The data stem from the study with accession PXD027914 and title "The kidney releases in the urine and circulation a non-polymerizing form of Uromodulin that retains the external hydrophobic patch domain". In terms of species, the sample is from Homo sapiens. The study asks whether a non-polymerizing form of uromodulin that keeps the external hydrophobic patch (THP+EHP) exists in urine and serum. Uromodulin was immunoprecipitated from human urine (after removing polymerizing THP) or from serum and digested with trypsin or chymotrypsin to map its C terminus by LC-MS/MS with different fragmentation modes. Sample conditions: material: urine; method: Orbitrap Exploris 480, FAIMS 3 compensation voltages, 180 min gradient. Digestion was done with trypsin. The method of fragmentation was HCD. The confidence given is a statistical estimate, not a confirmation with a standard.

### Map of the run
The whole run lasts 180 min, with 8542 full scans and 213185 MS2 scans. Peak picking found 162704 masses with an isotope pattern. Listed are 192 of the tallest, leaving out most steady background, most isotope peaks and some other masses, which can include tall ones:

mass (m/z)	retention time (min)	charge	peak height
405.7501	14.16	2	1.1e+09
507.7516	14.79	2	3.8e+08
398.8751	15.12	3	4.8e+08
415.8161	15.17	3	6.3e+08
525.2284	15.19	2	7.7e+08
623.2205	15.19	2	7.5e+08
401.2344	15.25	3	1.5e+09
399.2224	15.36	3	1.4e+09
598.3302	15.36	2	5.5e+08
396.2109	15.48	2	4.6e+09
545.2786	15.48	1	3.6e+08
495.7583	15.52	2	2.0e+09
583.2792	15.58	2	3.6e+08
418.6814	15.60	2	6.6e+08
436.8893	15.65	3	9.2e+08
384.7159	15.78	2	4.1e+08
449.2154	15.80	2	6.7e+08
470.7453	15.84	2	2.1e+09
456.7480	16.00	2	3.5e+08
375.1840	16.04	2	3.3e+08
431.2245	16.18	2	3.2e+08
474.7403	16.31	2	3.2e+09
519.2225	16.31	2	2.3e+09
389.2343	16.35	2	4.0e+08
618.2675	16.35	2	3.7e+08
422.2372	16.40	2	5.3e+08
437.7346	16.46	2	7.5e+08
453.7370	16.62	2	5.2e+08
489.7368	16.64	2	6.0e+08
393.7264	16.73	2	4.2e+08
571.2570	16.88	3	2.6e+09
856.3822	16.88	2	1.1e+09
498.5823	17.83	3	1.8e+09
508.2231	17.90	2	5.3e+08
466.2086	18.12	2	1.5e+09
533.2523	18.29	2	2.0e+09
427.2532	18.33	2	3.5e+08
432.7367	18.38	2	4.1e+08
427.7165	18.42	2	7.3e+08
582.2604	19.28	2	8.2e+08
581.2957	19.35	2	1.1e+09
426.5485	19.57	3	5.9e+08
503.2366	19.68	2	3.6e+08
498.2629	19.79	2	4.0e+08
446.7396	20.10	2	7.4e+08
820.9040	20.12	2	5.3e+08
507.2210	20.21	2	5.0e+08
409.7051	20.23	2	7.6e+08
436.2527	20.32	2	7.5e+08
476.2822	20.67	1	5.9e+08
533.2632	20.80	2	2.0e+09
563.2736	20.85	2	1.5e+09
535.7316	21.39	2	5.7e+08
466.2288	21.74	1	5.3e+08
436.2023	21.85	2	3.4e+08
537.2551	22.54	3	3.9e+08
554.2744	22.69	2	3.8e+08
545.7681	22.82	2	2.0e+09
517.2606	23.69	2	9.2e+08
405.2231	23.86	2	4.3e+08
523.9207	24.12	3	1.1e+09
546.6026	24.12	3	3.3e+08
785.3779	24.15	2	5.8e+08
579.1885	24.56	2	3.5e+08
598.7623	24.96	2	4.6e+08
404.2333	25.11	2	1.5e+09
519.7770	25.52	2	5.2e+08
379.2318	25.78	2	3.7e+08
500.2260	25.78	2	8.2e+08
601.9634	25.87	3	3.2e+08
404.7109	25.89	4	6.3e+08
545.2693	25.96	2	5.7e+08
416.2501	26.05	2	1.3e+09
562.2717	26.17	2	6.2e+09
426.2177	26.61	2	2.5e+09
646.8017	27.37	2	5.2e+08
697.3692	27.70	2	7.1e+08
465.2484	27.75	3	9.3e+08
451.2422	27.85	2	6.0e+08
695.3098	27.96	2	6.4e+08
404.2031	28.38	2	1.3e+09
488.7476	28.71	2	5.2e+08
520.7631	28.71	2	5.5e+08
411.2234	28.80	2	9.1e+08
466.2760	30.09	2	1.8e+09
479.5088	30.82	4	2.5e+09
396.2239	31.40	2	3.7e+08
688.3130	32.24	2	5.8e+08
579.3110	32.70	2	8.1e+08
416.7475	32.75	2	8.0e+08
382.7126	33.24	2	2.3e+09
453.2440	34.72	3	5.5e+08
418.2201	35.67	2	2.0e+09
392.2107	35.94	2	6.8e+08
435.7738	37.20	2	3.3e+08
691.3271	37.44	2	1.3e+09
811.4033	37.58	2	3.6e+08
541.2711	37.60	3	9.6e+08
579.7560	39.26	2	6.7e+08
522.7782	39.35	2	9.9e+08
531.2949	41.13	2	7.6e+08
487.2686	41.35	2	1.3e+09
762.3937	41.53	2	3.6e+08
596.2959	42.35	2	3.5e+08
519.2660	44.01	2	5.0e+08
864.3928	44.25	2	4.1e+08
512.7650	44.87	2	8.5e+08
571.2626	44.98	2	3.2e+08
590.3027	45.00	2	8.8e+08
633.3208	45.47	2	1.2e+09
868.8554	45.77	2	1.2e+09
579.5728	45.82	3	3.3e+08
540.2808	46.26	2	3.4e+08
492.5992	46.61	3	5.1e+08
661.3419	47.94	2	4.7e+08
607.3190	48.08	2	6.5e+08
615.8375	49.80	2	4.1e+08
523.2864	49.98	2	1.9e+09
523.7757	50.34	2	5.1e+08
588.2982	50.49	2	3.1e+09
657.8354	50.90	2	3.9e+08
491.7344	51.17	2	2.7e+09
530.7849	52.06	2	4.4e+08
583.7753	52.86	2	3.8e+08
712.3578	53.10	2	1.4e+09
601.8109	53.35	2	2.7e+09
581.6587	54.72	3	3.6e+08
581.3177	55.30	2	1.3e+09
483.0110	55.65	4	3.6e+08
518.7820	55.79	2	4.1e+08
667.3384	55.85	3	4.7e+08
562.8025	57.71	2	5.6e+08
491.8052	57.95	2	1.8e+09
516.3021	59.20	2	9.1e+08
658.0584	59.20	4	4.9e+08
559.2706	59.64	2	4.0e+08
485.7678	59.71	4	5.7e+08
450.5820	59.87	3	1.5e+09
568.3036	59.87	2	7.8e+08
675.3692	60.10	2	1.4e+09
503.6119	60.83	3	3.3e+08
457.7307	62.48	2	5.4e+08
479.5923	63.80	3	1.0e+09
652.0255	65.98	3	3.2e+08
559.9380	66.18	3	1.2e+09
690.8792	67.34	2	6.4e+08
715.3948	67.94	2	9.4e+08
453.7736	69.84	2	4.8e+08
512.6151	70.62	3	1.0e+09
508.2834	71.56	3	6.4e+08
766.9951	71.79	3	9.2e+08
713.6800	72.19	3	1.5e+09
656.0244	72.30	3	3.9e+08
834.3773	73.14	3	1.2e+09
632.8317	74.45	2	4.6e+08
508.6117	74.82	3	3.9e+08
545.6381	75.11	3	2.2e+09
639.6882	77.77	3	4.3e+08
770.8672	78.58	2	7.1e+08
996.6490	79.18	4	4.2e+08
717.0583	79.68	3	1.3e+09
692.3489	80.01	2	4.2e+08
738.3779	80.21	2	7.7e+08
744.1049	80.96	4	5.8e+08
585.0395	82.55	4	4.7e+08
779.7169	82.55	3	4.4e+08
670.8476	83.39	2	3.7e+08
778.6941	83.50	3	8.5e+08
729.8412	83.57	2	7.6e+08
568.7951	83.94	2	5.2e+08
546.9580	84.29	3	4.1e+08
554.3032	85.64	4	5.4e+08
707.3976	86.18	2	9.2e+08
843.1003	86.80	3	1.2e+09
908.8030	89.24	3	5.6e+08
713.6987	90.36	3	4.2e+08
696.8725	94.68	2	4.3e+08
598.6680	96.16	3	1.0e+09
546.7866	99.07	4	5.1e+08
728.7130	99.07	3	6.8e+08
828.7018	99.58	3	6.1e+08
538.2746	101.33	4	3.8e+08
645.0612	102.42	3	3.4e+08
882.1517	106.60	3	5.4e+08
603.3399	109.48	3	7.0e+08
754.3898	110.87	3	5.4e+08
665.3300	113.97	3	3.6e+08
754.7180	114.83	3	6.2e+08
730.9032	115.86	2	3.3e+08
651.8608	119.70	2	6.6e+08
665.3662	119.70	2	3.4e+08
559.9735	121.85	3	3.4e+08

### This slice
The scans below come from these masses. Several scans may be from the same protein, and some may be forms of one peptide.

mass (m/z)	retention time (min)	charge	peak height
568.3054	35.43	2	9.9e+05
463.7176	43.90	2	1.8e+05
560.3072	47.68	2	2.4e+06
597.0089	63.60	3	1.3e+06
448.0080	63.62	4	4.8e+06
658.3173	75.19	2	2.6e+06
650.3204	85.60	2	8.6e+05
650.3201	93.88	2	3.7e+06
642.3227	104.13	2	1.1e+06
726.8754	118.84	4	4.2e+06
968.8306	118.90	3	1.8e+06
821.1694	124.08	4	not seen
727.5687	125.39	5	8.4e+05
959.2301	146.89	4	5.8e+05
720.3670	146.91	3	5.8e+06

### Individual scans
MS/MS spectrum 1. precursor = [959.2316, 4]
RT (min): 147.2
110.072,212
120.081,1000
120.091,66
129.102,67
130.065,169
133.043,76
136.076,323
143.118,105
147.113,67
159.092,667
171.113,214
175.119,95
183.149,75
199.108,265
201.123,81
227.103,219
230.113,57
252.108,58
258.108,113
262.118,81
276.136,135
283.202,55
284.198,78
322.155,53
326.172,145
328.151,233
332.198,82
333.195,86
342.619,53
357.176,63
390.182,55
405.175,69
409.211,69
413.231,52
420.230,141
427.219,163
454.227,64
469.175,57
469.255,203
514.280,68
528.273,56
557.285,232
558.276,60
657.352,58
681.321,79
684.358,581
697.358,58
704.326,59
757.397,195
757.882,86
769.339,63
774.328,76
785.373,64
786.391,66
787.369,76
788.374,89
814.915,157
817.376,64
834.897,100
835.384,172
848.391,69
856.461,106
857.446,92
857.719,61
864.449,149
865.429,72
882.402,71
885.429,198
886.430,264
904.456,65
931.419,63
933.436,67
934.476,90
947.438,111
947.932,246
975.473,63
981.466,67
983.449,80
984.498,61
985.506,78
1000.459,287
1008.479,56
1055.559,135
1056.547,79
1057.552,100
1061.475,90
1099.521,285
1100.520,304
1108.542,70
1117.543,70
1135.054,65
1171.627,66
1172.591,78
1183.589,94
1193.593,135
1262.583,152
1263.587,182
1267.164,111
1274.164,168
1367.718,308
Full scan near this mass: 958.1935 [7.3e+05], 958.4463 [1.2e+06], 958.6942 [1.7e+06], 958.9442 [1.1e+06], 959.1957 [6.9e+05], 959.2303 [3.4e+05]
Peak annotations: y1 (147.113), y3 (420.230), y4 (557.285), y7 (856.461), y9 (1055.559), y12 (1367.718), y12^2+ (684.358), y13^2+ (757.882), y14^2+ (786.391), y15^2+ (814.915), y16^2+ (864.449), y21^2+ (1172.591), b2 (171.113), b3 (284.198), b4 (413.231), b5 (514.280), b7 (757.397), b8 (904.456), y1-H2O (129.102), b8-H2O (886.430), a2 (143.118), GGF internal (262.118), QEV internal (357.176), FQE internal (405.175), imm(H) (110.072), imm(F) (120.081), imm(C(cam)) (133.043), imm(W) (159.092)
Candidate: AVLETWGFNTNQEIFQEVVGGFPSQAQVTVHC[+57.0215]LK
Estimated probability: 0.99
Other contenders: -

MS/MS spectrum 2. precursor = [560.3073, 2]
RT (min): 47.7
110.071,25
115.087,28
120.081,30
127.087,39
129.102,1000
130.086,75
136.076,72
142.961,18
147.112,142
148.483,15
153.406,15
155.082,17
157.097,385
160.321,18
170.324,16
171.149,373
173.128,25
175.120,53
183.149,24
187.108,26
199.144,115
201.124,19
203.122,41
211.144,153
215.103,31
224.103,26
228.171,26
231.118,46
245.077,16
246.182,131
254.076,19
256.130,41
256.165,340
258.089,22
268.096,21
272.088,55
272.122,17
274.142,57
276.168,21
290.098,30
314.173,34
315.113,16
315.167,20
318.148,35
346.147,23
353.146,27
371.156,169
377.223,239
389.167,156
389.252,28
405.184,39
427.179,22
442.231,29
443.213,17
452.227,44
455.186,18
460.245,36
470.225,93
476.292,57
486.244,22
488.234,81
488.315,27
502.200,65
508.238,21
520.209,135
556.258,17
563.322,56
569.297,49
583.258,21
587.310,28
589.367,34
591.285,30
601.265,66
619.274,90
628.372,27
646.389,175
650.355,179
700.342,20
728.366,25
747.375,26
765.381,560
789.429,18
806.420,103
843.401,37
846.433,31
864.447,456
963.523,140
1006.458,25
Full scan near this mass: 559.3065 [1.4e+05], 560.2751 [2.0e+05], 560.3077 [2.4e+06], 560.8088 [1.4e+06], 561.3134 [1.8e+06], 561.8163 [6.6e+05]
Peak annotations: y1 (147.112), y2 (246.182), y3 (377.223), y4 (476.292), y5 (563.322), y6 (650.355), y7 (765.381), y8 (864.447), y9 (963.523), b2 (157.097), b3 (256.165), y1-NH3 (130.086), y7-H2O (747.375), y8-H2O (846.433), a2 (129.102), a3 (228.171), VV-CO internal (171.149), SV internal (187.108), VV internal (199.144), VM-CO internal (203.122), VN[+0.9840] internal (215.103), VM internal (231.118), SSV-H2O internal (256.130), N[+0.9840]SS-H2O internal (272.088), SSV internal (274.142), N[+0.9840]SS internal (290.098), VVN[+0.9840] internal (314.173), SVM internal (318.148), VN[+0.9840]SS internal (389.167), SSVM internal (405.184)
Candidate: GVVVN[+0.9840]SSVMVK
Estimated probability: 0.99
Other contenders: -

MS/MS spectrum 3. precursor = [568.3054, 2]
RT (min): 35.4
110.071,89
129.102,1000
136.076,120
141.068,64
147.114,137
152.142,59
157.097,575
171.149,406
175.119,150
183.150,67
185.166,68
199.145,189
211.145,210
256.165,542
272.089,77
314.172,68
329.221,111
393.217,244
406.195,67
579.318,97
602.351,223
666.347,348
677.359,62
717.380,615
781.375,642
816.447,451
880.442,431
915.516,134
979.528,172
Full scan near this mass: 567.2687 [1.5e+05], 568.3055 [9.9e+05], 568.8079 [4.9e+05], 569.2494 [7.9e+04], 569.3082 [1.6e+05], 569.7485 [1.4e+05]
Relative to scan 2, this peptide measures about 16.00 Da heavier. Shared peaks include scan 2's b2, b3 and y1. Shifted by that mass: scan 2's y3 to 393.217, y5 to 579.318, y6 to 666.347, y7 to 781.375, y8 to 880.442.
Peak annotations: y1 (147.114), y3 (393.217), y5 (579.318), y6 (666.347), y7 (781.375), y8 (880.442), y9 (979.528), b2 (157.097), b3 (256.165), y3-CH4SO (329.221), y6-CH4SO (602.351), y7-CH4SO (717.380), y8-CH4SO (816.447), y9-CH4SO (915.516), a2 (129.102), VV-CO internal (171.149), VV internal (199.145), VVN[+0.9840] internal (314.172)
Candidate: GVVVN[+0.9840]SSVM[+15.9949]VK
Estimated probability: 0.99
Other contenders: -

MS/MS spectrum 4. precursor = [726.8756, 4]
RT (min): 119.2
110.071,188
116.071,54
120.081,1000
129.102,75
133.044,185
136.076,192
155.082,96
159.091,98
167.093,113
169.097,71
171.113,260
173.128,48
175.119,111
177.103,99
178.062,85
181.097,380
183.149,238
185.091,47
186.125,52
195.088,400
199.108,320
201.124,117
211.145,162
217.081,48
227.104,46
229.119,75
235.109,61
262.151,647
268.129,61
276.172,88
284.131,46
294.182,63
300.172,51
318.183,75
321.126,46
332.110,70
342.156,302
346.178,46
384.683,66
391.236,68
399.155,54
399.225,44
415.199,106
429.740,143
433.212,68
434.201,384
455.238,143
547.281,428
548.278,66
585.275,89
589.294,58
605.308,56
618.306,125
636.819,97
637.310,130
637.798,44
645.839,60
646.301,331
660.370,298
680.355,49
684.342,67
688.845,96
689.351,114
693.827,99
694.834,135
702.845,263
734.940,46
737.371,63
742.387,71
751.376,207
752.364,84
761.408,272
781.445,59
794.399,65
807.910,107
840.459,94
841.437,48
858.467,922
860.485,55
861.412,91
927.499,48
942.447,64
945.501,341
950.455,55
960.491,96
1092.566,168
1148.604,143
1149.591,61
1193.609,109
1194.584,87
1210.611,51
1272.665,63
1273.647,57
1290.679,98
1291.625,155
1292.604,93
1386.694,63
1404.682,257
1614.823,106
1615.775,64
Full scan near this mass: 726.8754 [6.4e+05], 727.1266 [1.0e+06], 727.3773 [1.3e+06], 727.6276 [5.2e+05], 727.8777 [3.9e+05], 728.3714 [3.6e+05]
Peak annotations: y1 (175.119), y2 (262.151), y4 (434.201), y5 (547.281), y6 (660.370), y7 (761.408), y8 (858.467), y8^2+ (429.740), y9 (945.501), y10 (1092.566), y11 (1193.609), y12 (1290.679), y12^2+ (645.839), b2 (195.088), b3 (342.156), b4 (455.238), b5 (618.306), b7 (861.412), b8 (960.491), b11^2+ (646.301), b12 (1404.682), b12^2+ (702.845), b13^2+ (751.376), b14 (1614.823), b14^2+ (807.910), y8-H2O (840.459), y8-NH3 (841.437), y9-H2O (927.499), y12-H2O (1272.665), y12-NH3 (1273.647), y14-NH3^2+ (742.387), b11-NH3^2+ (637.798), b12-H2O (1386.694), b12-H2O^2+ (693.827), a2 (167.093), LG internal (171.113), PT-H2O internal (181.097), LP-CO internal (183.149), SP internal (185.091), PT internal (199.108), DL-CO internal (201.124), LP internal (211.145), SE internal (217.081), DL internal (229.119), FS internal (235.109), SED internal (332.110), PTF internal (346.178), SPTL internal (399.225), PTFS internal (433.212), imm(H) (110.071), imm(F) (120.081), imm(Y) (136.076)
Candidate: GHFIYKN[+0.9840]VSEDLPLPTFSPTLLGDSR
Estimated probability: 0.98
Other contenders: -

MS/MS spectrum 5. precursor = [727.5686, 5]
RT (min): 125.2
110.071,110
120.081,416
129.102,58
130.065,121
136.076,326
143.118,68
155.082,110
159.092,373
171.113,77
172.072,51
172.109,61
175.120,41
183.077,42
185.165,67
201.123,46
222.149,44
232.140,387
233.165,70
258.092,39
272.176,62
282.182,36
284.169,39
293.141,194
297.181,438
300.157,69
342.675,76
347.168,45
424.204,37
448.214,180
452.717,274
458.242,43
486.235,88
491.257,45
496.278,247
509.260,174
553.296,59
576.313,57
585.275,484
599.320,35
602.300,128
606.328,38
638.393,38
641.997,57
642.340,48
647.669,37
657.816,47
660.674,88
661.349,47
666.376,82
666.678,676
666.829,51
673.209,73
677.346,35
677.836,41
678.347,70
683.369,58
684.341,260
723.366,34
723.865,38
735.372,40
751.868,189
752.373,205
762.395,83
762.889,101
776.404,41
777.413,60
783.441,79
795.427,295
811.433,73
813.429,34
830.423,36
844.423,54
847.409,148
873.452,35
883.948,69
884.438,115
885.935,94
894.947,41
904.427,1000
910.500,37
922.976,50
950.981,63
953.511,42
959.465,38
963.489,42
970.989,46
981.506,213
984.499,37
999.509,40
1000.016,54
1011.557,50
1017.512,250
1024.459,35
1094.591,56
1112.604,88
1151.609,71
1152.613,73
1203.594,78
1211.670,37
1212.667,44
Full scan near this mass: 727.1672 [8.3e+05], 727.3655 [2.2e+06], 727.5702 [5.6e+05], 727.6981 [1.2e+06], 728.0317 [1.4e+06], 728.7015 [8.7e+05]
Peak annotations: y6 (683.369), y7 (811.433), y8 (910.500), y9 (1011.557), y10 (1112.604), y11 (1211.670), y11^2+ (606.328), y16^2+ (922.976), b7 (873.452), b11^2+ (677.346), b13^2+ (762.395), y1-H2O (129.102), y10-H2O (1094.591), y14-NH3^2+ (776.404), b8-NH3 (984.499), b15-NH3^2+ (885.935), b16-NH3^2+ (959.465), a2 (233.165), imm(H) (110.071), imm(F) (120.081), imm(Y) (136.076), y11 M+1 (1212.667)
Candidate: FLFPRPDQQHSVAYTFEEDIVTTVQASYSKK via the M+2 peak
Estimated probability: 0.75
Other contenders: FLFPRPDQQ[+0.9840]HSVAYTFEEDIVTTVQASYSKK via the M+1 peak, 0.05; FLFPRPDQ[+0.9840]QHSVAYTFEEDIVTTVQASYSKK via the M+1 peak, 0.05
A deamidated peptide is hard to tell from a heavier isotope of the unmodified one.

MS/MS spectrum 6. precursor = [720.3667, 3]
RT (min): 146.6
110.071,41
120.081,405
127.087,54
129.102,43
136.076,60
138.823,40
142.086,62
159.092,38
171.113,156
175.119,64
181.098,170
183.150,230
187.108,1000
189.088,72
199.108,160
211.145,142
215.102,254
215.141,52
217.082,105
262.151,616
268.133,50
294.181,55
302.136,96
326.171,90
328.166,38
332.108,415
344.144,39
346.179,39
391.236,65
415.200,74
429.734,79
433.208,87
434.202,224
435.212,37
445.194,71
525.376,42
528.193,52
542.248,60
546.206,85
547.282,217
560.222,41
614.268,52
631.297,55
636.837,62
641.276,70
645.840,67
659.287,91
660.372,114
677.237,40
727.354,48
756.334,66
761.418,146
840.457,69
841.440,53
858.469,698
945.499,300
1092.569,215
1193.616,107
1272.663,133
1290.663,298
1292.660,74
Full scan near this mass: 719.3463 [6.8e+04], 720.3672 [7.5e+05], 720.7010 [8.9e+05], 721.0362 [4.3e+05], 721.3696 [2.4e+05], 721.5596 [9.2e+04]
Compared with scan 4, the neutral mass is about 745.40 Da lighter. The peaks in common include that scan's y7, y8, y8^2+, y9, y10, y11, y12 and y12^2+. Shifted by that mass: scan 4's b8 to 215.102 (b2 here), b12 to 659.287 (b6 here).
Peak annotations: y1 (175.119), y2 (262.151), y4 (434.202), y5 (547.282), y6 (660.372), y7 (761.418), y8 (858.469), y8^2+ (429.734), y9 (945.499), y10 (1092.569), y11 (1193.616), y12 (1290.663), y12^2+ (645.840), b2 (215.102), b3 (302.136), b5 (546.206), b6 (659.287), b7 (756.334), y8-H2O (840.457), y8-NH3 (841.440), y12-H2O (1272.663), y12-H2O^2+ (636.837), b5-H2O (528.193), b6-H2O (641.276), a2 (187.108), a6 (631.297), LG internal (171.113), PT-H2O internal (181.098), LP-CO internal (183.150), SE-CO internal (189.088), PT internal (199.108), LP internal (211.145), TL internal (215.141), SE internal (217.082), DLP internal (326.171), PTF-H2O internal (328.166), SED internal (332.108), PTF internal (346.179), PTFS internal (433.208), SEDL internal (445.194), imm(F) (120.081)
Candidate: N[+0.9840]VSEDLPLPTFSPTLLGDSR
Estimated probability: 0.95
Other contenders: -

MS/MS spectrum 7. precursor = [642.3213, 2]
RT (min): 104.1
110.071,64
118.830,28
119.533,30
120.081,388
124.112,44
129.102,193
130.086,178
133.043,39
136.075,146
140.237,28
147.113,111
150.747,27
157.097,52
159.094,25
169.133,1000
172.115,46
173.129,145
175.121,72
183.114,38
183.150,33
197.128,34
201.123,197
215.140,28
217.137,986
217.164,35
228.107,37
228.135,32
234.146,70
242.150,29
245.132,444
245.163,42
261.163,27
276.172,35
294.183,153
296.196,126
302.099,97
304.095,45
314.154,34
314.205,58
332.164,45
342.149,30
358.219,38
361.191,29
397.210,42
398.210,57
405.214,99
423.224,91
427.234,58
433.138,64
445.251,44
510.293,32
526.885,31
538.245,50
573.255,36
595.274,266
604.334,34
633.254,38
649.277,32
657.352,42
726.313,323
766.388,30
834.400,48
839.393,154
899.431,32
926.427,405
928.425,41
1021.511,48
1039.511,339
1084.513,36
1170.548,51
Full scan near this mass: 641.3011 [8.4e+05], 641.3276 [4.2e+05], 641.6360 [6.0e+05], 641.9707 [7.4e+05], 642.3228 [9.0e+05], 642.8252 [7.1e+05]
Peak annotations: y1 (147.113), y2 (294.183), y3 (423.224), y4 (538.245), y5 (595.274), y6 (726.313), y7 (839.393), y8 (926.427), y9 (1039.511), y10 (1170.548), b2 (245.132), b3 (358.219), b4 (445.251), y1-H2O (129.102), y1-NH3 (130.086), y2-H2O (276.172), y3-H2O (405.214), y9-H2O (1021.511), b4-H2O (427.234), a2 (217.137), LS-CO internal (173.129), LS-H2O internal (183.114), LS internal (201.123), GDE internal (302.099), MGD internal (304.095), MLS-H2O internal (314.154), MLS internal (332.164), MGDE internal (433.138), imm(F) (120.081)
Candidate: LMLSLMGDEFK
Estimated probability: 0.99
Other contenders: -

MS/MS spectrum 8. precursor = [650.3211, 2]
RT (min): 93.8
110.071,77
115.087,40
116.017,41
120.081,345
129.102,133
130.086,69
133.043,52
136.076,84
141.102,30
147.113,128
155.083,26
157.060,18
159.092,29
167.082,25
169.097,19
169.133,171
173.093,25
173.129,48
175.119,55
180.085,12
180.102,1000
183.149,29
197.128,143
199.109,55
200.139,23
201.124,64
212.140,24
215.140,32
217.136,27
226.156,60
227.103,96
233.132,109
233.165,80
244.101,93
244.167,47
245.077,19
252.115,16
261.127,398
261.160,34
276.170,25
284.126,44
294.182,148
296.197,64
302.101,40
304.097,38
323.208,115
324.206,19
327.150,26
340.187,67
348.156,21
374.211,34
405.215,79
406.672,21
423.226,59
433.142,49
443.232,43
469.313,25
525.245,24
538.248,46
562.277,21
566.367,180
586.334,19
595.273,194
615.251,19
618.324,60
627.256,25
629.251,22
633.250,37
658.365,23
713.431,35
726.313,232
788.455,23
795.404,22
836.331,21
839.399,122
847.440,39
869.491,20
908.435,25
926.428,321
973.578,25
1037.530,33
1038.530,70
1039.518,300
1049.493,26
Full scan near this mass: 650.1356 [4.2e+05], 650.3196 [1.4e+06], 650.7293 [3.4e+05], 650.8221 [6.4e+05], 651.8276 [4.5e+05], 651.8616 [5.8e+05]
Relative to scan 7, the neutral mass is about 16.00 Da heavier. Recurring here: that scan's y2, y3, y4, y5, y6, y7, y8 and y9. Shifted by that mass: scan 7's b2 to 261.127, b3 to 374.211.
Peak annotations: y1 (147.113), y2 (294.182), y3 (423.226), y4 (538.248), y5 (595.273), y6 (726.313), y7 (839.399), y8 (926.428), y9 (1039.518), b2 (261.127), b3 (374.211), y1-H2O (129.102), y1-NH3 (130.086), y2-H2O (276.170), y3-H2O (405.215), b2-CH4SO (197.128), b4-H2O (443.232), a2 (233.132), parent-CH4SO^2+ (618.324), GDE internal (302.101), MGD internal (304.097), M[+15.9949]LS internal (348.156), MGDE internal (433.142), imm(F) (120.081)
Candidate: LM[+15.9949]LSLMGDEFK
Estimated probability: 0.99
Other contenders: -

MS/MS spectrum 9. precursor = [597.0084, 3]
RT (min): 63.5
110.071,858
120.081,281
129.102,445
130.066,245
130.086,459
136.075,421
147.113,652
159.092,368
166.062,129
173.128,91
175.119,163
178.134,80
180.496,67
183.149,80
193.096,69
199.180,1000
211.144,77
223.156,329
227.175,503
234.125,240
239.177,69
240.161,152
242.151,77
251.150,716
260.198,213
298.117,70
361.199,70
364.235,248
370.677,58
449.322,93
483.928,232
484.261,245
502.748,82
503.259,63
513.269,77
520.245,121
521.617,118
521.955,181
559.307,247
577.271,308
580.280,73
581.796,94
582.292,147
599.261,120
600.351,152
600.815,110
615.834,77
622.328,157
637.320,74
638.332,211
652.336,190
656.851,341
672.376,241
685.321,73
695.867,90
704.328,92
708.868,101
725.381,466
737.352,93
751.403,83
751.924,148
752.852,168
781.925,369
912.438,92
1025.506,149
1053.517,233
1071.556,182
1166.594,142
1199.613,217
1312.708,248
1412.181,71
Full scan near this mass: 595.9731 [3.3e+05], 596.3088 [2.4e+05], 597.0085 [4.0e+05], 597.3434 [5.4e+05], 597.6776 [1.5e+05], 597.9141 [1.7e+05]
Peak annotations: y1 (147.113), y2 (260.198), y5 (600.351), y9 (1071.556), y10 (1199.613), y11 (1312.708), y11^2+ (656.851), y12^2+ (725.381), y12^3+ (483.928), y13^2+ (781.925), y13^3+ (521.617), b2 (227.175), b12^2+ (672.376), y1-H2O (129.102), y1-NH3 (130.086), a2 (199.180), LH-CO internal (223.156), LQ internal (242.151), LH internal (251.150), LLH internal (364.235), imm(H) (110.071), imm(W) (159.092), y12^3+ M+1 (484.261), y13^3+ M+1 (521.955)
Candidate: LLLHLQGEREPGWIK
Estimated probability: 0.99
Other contenders: -

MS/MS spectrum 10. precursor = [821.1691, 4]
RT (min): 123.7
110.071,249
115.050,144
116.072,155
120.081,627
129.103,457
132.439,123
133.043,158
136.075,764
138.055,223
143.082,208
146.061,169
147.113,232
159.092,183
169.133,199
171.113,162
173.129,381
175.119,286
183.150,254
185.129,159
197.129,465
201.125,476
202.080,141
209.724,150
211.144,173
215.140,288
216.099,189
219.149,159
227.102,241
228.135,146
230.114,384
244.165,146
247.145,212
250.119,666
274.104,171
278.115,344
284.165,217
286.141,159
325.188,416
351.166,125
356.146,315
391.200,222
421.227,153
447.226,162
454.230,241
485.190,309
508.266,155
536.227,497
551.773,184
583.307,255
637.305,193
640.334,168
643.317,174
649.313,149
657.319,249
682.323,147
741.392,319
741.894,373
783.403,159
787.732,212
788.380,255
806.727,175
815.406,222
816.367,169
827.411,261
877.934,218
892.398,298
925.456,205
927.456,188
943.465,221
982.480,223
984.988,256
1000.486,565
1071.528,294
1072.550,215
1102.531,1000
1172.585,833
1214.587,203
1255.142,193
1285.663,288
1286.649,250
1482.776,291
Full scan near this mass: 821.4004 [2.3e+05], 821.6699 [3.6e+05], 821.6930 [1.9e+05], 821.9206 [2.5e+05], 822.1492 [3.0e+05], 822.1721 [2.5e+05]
Peak annotations: y1 (147.113), y3 (421.227), y4 (508.266), y5 (637.305), y9 (1071.528), y10 (1172.585), y11 (1285.663), y13^2+ (741.392), y15^2+ (827.411), y16^2+ (877.934), b2 (143.082), b3 (230.114), b10 (943.465), b11 (1000.486), b13 (1214.587), y1-H2O (129.103), b4-H2O (325.188), b7-H2O (640.334), b10-H2O (925.456), b11-H2O (982.480), TGD internal (274.104), GDI internal (286.141), imm(H) (110.071), imm(Y) (136.075), y13^2+ M+1 (741.894)
Candidate: AASILSDGDIGVDISLTGDPVITASYLESHHK
Estimated probability: 0.90
Other contenders: -

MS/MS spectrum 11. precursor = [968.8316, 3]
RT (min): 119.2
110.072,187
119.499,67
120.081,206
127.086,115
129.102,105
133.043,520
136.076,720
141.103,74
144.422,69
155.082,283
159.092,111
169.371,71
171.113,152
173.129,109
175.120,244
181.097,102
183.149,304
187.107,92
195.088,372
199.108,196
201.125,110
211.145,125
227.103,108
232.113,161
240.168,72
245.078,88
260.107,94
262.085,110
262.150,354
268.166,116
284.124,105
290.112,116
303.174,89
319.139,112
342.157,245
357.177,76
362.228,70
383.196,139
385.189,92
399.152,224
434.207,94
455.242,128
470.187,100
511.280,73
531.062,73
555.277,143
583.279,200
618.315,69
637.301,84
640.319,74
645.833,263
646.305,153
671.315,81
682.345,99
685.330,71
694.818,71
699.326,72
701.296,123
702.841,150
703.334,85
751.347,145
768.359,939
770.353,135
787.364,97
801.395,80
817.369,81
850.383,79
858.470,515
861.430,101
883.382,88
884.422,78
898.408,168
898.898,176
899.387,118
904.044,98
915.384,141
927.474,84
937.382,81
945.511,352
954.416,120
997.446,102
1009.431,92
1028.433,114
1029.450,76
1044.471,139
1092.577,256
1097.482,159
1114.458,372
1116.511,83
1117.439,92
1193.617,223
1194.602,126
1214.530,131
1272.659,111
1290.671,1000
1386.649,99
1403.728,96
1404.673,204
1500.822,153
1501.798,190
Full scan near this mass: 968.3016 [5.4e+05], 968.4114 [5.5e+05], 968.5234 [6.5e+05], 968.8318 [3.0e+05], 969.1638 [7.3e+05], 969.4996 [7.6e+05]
The same neutral mass as scan 4, at another charge and at about the same time. Recurring here: scan 4's y2, y4, y8, y9, y10, y11, y12 and y12^2+.
Peak annotations: y1 (175.120), y2 (262.150), y4 (434.207), y8 (858.470), y9 (945.511), y10 (1092.577), y11 (1193.617), y12 (1290.671), y12^2+ (645.833), y13 (1403.728), y14 (1500.822), b2 (195.088), b3 (342.157), b4 (455.242), b5 (618.315), b7 (861.430), b11^2+ (646.305), b12 (1404.673), b12^2+ (702.841), y9-H2O (927.474), y12-H2O (1272.659), b11-H2O^2+ (637.301), b12-H2O (1386.649), imm(H) (110.072), imm(F) (120.081), imm(Y) (136.076)
Candidate: GHFIYKN[+0.9840]VSEDLPLPTFSPTLLGDSR
Estimated probability: 0.98
Other contenders: -

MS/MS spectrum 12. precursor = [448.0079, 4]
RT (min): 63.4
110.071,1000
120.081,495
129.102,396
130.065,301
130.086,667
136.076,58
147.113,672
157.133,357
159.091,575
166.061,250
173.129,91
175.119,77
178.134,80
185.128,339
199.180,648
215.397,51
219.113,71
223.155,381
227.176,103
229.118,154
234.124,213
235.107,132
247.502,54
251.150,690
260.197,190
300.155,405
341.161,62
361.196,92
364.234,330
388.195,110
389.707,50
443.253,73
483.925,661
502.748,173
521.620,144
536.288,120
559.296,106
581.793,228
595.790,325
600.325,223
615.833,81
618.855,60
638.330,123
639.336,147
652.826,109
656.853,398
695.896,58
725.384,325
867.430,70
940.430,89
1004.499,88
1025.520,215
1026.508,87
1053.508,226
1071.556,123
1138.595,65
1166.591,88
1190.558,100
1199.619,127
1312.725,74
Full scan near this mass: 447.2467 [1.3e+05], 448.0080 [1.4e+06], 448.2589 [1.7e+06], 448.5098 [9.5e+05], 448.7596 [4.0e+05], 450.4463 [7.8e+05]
Same neutral mass as scan 9, in a different charge state and at about the same time. Recurring here: scan 9's y1, y2, y9, y10, y11^2+, y12^2+, y12^3+ and y13^3+.
Peak annotations: y1 (147.113), y2 (260.197), y7^2+ (443.253), y9 (1071.556), y9^2+ (536.288), y10 (1199.619), y11^2+ (656.853), y12^2+ (725.384), y12^3+ (483.925), y13^3+ (521.620), b2 (227.176), y1-H2O (129.102), y1-NH3 (130.086), a2 (199.180), LH-CO internal (223.155), LH internal (251.150), PGW internal (341.161), LLH internal (364.234), imm(H) (110.071), imm(W) (159.091)
Candidate: LLLHLQGEREPGWIK
Estimated probability: 0.99
Other contenders: -

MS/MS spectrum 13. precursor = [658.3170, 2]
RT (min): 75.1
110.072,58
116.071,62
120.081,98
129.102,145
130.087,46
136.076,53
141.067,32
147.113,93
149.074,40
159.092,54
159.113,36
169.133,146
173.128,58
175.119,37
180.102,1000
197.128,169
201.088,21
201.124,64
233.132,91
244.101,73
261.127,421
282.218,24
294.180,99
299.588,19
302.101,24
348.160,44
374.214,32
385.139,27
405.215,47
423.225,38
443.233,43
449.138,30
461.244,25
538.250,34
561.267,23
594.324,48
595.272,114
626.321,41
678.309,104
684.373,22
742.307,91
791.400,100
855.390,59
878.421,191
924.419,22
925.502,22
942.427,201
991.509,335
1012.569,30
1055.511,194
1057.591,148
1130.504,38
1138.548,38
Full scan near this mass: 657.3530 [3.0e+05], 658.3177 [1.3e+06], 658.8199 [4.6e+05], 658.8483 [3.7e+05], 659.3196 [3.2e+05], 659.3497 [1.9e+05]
Compared with scan 8, the neutral mass is about 15.99 Da heavier. The peaks in common include scan 8's b2, b3, y1, y2, y3, y4 and y5. Moved by the same mass: that scan's y6 to 742.307, y7 to 855.390, y8 to 942.427, y9 to 1055.511.
Peak annotations: y1 (147.113), y2 (294.180), y3 (423.225), y4 (538.250), y5 (595.272), y6 (742.307), y7 (855.390), y8 (942.427), y9 (1055.511), b2 (261.127), b3 (374.214), b4 (461.244), y1-H2O (129.102), y1-NH3 (130.087), y3-H2O (405.215), y6-CH4SO (678.309), y7-CH4SO (791.400), y8-H2O (924.419), y9-CH4SO (991.509), y10-CH4SO (1138.548), b2-CH4SO (197.128), b4-H2O (443.233), a2 (233.132), parent-CH4SO^2+ (626.321), GDE internal (302.101), M[+15.9949]LS internal (348.160), M[+15.9949]GDE internal (449.138), imm(F) (120.081)
Candidate: LM[+15.9949]LSLM[+15.9949]GDEFK
Estimated probability: 0.99
Other contenders: -

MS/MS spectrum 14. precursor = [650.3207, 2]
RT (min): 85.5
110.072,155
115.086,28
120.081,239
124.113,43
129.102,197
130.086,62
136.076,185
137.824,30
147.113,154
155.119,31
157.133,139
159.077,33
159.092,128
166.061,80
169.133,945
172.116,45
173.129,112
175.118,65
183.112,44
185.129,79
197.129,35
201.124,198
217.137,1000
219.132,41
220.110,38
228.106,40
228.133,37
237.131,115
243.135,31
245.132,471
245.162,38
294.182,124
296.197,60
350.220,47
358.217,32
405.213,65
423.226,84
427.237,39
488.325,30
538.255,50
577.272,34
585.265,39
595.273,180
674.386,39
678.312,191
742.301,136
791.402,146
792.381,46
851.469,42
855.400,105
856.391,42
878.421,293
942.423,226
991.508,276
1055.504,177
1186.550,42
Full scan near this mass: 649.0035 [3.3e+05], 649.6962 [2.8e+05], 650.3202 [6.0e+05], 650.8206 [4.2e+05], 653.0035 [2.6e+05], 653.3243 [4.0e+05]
Same precursor as scan 8, but 8 min earlier. A modification may sit on another residue here, which would move the fragments between the two sites. Recurring here: that scan's y1, y2, y3, y4 and y5.
Peak annotations: y1 (147.113), y2 (294.182), y3 (423.226), y4 (538.255), y5 (595.273), y6 (742.301), y7 (855.400), y8 (942.423), y9 (1055.504), y10 (1186.550), b2 (245.132), b3 (358.217), y1-H2O (129.102), y1-NH3 (130.086), y3-H2O (405.213), y5-H2O (577.272), y6-CH4SO (678.312), y8-CH4SO (878.421), y9-CH4SO (991.508), y10-NH3^2+ (585.265), b4-H2O (427.237), a2 (217.137), LS-CO internal (173.129), LS-H2O internal (183.112), LS internal (201.124), imm(F) (120.081)
Candidate: LMLSLM[+15.9949]GDEFK
Estimated probability: 0.99
Other contenders: -

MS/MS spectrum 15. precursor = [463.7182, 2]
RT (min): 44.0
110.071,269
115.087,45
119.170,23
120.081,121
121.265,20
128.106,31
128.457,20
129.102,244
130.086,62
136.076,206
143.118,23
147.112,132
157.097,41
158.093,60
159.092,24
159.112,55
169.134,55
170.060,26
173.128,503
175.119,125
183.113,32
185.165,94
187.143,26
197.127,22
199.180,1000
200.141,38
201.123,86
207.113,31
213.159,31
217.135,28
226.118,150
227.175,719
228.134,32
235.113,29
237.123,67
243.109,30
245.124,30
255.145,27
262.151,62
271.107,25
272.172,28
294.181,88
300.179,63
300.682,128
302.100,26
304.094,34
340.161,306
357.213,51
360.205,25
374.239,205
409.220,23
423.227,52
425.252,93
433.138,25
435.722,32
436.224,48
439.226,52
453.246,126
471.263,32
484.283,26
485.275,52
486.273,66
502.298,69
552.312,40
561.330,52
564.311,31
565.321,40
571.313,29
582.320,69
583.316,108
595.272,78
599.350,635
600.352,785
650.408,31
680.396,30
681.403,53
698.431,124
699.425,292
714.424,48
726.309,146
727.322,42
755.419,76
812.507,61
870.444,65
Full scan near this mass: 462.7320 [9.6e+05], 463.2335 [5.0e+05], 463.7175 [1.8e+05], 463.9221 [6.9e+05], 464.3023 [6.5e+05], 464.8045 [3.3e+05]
Compared with scan 7, this peptide measures about 357.21 Da lighter. The peaks in common include scan 7's y1, y2, y3, y5 and y6.
Peak annotations: y1 (147.112), y2 (294.181), y3 (423.227), y5 (595.272), y6 (726.309), b2 (201.123), y1-H2O (129.102), y1-NH3 (130.086), b2-H2O (183.113), a2 (173.128), imm(F) (120.081)
Candidate: SLMGDEFK
Estimated probability: 0.70
Other contenders: something else, 0.30

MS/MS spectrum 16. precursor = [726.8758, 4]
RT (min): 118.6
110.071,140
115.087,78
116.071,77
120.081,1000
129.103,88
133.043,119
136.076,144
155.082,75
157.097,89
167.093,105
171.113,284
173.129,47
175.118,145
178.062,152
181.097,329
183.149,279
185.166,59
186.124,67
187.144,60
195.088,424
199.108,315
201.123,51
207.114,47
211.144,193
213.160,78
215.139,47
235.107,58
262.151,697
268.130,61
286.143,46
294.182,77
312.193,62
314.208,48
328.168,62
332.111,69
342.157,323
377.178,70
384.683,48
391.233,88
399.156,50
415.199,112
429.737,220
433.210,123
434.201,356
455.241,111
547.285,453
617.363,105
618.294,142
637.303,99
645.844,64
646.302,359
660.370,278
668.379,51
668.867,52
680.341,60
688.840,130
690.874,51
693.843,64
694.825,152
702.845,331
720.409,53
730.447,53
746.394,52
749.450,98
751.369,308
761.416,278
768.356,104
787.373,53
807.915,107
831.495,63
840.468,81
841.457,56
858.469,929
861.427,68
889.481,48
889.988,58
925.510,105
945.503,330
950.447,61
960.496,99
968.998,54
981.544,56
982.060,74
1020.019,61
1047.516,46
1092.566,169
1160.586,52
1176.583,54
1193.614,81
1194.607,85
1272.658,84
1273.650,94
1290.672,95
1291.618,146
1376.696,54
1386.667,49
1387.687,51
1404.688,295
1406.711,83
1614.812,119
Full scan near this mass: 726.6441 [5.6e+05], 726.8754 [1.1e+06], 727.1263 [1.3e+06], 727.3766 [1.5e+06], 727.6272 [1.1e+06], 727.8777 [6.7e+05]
The same precursor as scan 4. The peaks in common include that scan's y7, y8, y8^2+, y9, y10, y11, y12 and y12^2+.
Peak annotations: y1 (175.118), y2 (262.151), y3 (377.178), y4 (434.201), y5 (547.285), y6 (660.370), y7 (761.416), y8 (858.469), y8^2+ (429.737), y9 (945.503), y10 (1092.566), y11 (1193.614), y12 (1290.672), y12^2+ (645.844), b2 (195.088), b3 (342.157), b4 (455.241), b6 (746.394), b7 (861.427), b8 (960.496), b9 (1047.516), b10 (1176.583), b11^2+ (646.302), b12 (1404.688), b12^2+ (702.845), b13^2+ (751.369), b14 (1614.812), b14^2+ (807.915), y8-H2O (840.468), y12-H2O (1272.658), y12-NH3 (1273.650), b11-H2O^2+ (637.303), b12-H2O (1386.667), b12-H2O^2+ (693.843), a2 (167.093), LG internal (171.113), PT-H2O internal (181.097), LP-CO internal (183.149), TL-CO internal (187.144), PT internal (199.108), FS-CO internal (207.114), LP internal (211.144), TL internal (215.139), FS internal (235.107), LPT-H2O internal (294.182), LPT internal (312.193), SED internal (332.111), PTFS internal (433.210), imm(H) (110.071), imm(F) (120.081), imm(Y) (136.076), y11 M+1 (1194.607)
Candidate: GHFIYKN[+0.9840]VSEDLPLPTFSPTLLGDSR
Estimated probability: 0.98
Other contenders: -

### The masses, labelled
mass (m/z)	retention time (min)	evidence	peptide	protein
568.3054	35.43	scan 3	GVVVN[+0.9840]SSVM[+15.9949]VK	CETP
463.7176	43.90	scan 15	SLMGDEFK (uncertain)	CETP, if the peptide is right
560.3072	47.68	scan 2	GVVVN[+0.9840]SSVMVK	CETP
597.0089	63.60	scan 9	LLLHLQGEREPGWIK	CETP
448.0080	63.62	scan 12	LLLHLQGEREPGWIK	CETP
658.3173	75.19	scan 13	LM[+15.9949]LSLM[+15.9949]GDEFK	CETP
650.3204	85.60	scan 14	LMLSLM[+15.9949]GDEFK	CETP
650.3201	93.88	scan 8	LM[+15.9949]LSLMGDEFK	CETP
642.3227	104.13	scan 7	LMLSLMGDEFK	CETP
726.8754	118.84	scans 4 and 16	GHFIYKN[+0.9840]VSEDLPLPTFSPTLLGDSR	CETP
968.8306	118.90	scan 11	GHFIYKN[+0.9840]VSEDLPLPTFSPTLLGDSR	CETP
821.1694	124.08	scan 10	AASILSDGDIGVDISLTGDPVITASYLESHHK	CETP
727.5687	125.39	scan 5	FLFPRPDQQHSVAYTFEEDIVTTVQASYSKK via the M+2 peak (uncertain)	CETP
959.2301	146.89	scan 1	AVLETWGFNTNQEIFQEVVGGFPSQAQVTVHC[+57.0215]LK	CETP
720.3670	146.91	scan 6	N[+0.9840]VSEDLPLPTFSPTLLGDSR	CETP

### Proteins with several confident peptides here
- Scans 1, 2, 3, 4, 5, 6, 7, 8, 9, 10, 11, 12, 13, 14 and 16: 8 peptides of Cholesteryl ester transfer protein (CETP, P11597). These scans cover residues 167-181, 219-276, 300-344 and 354-395 of its 493 residues. Scan 15 may belong here too.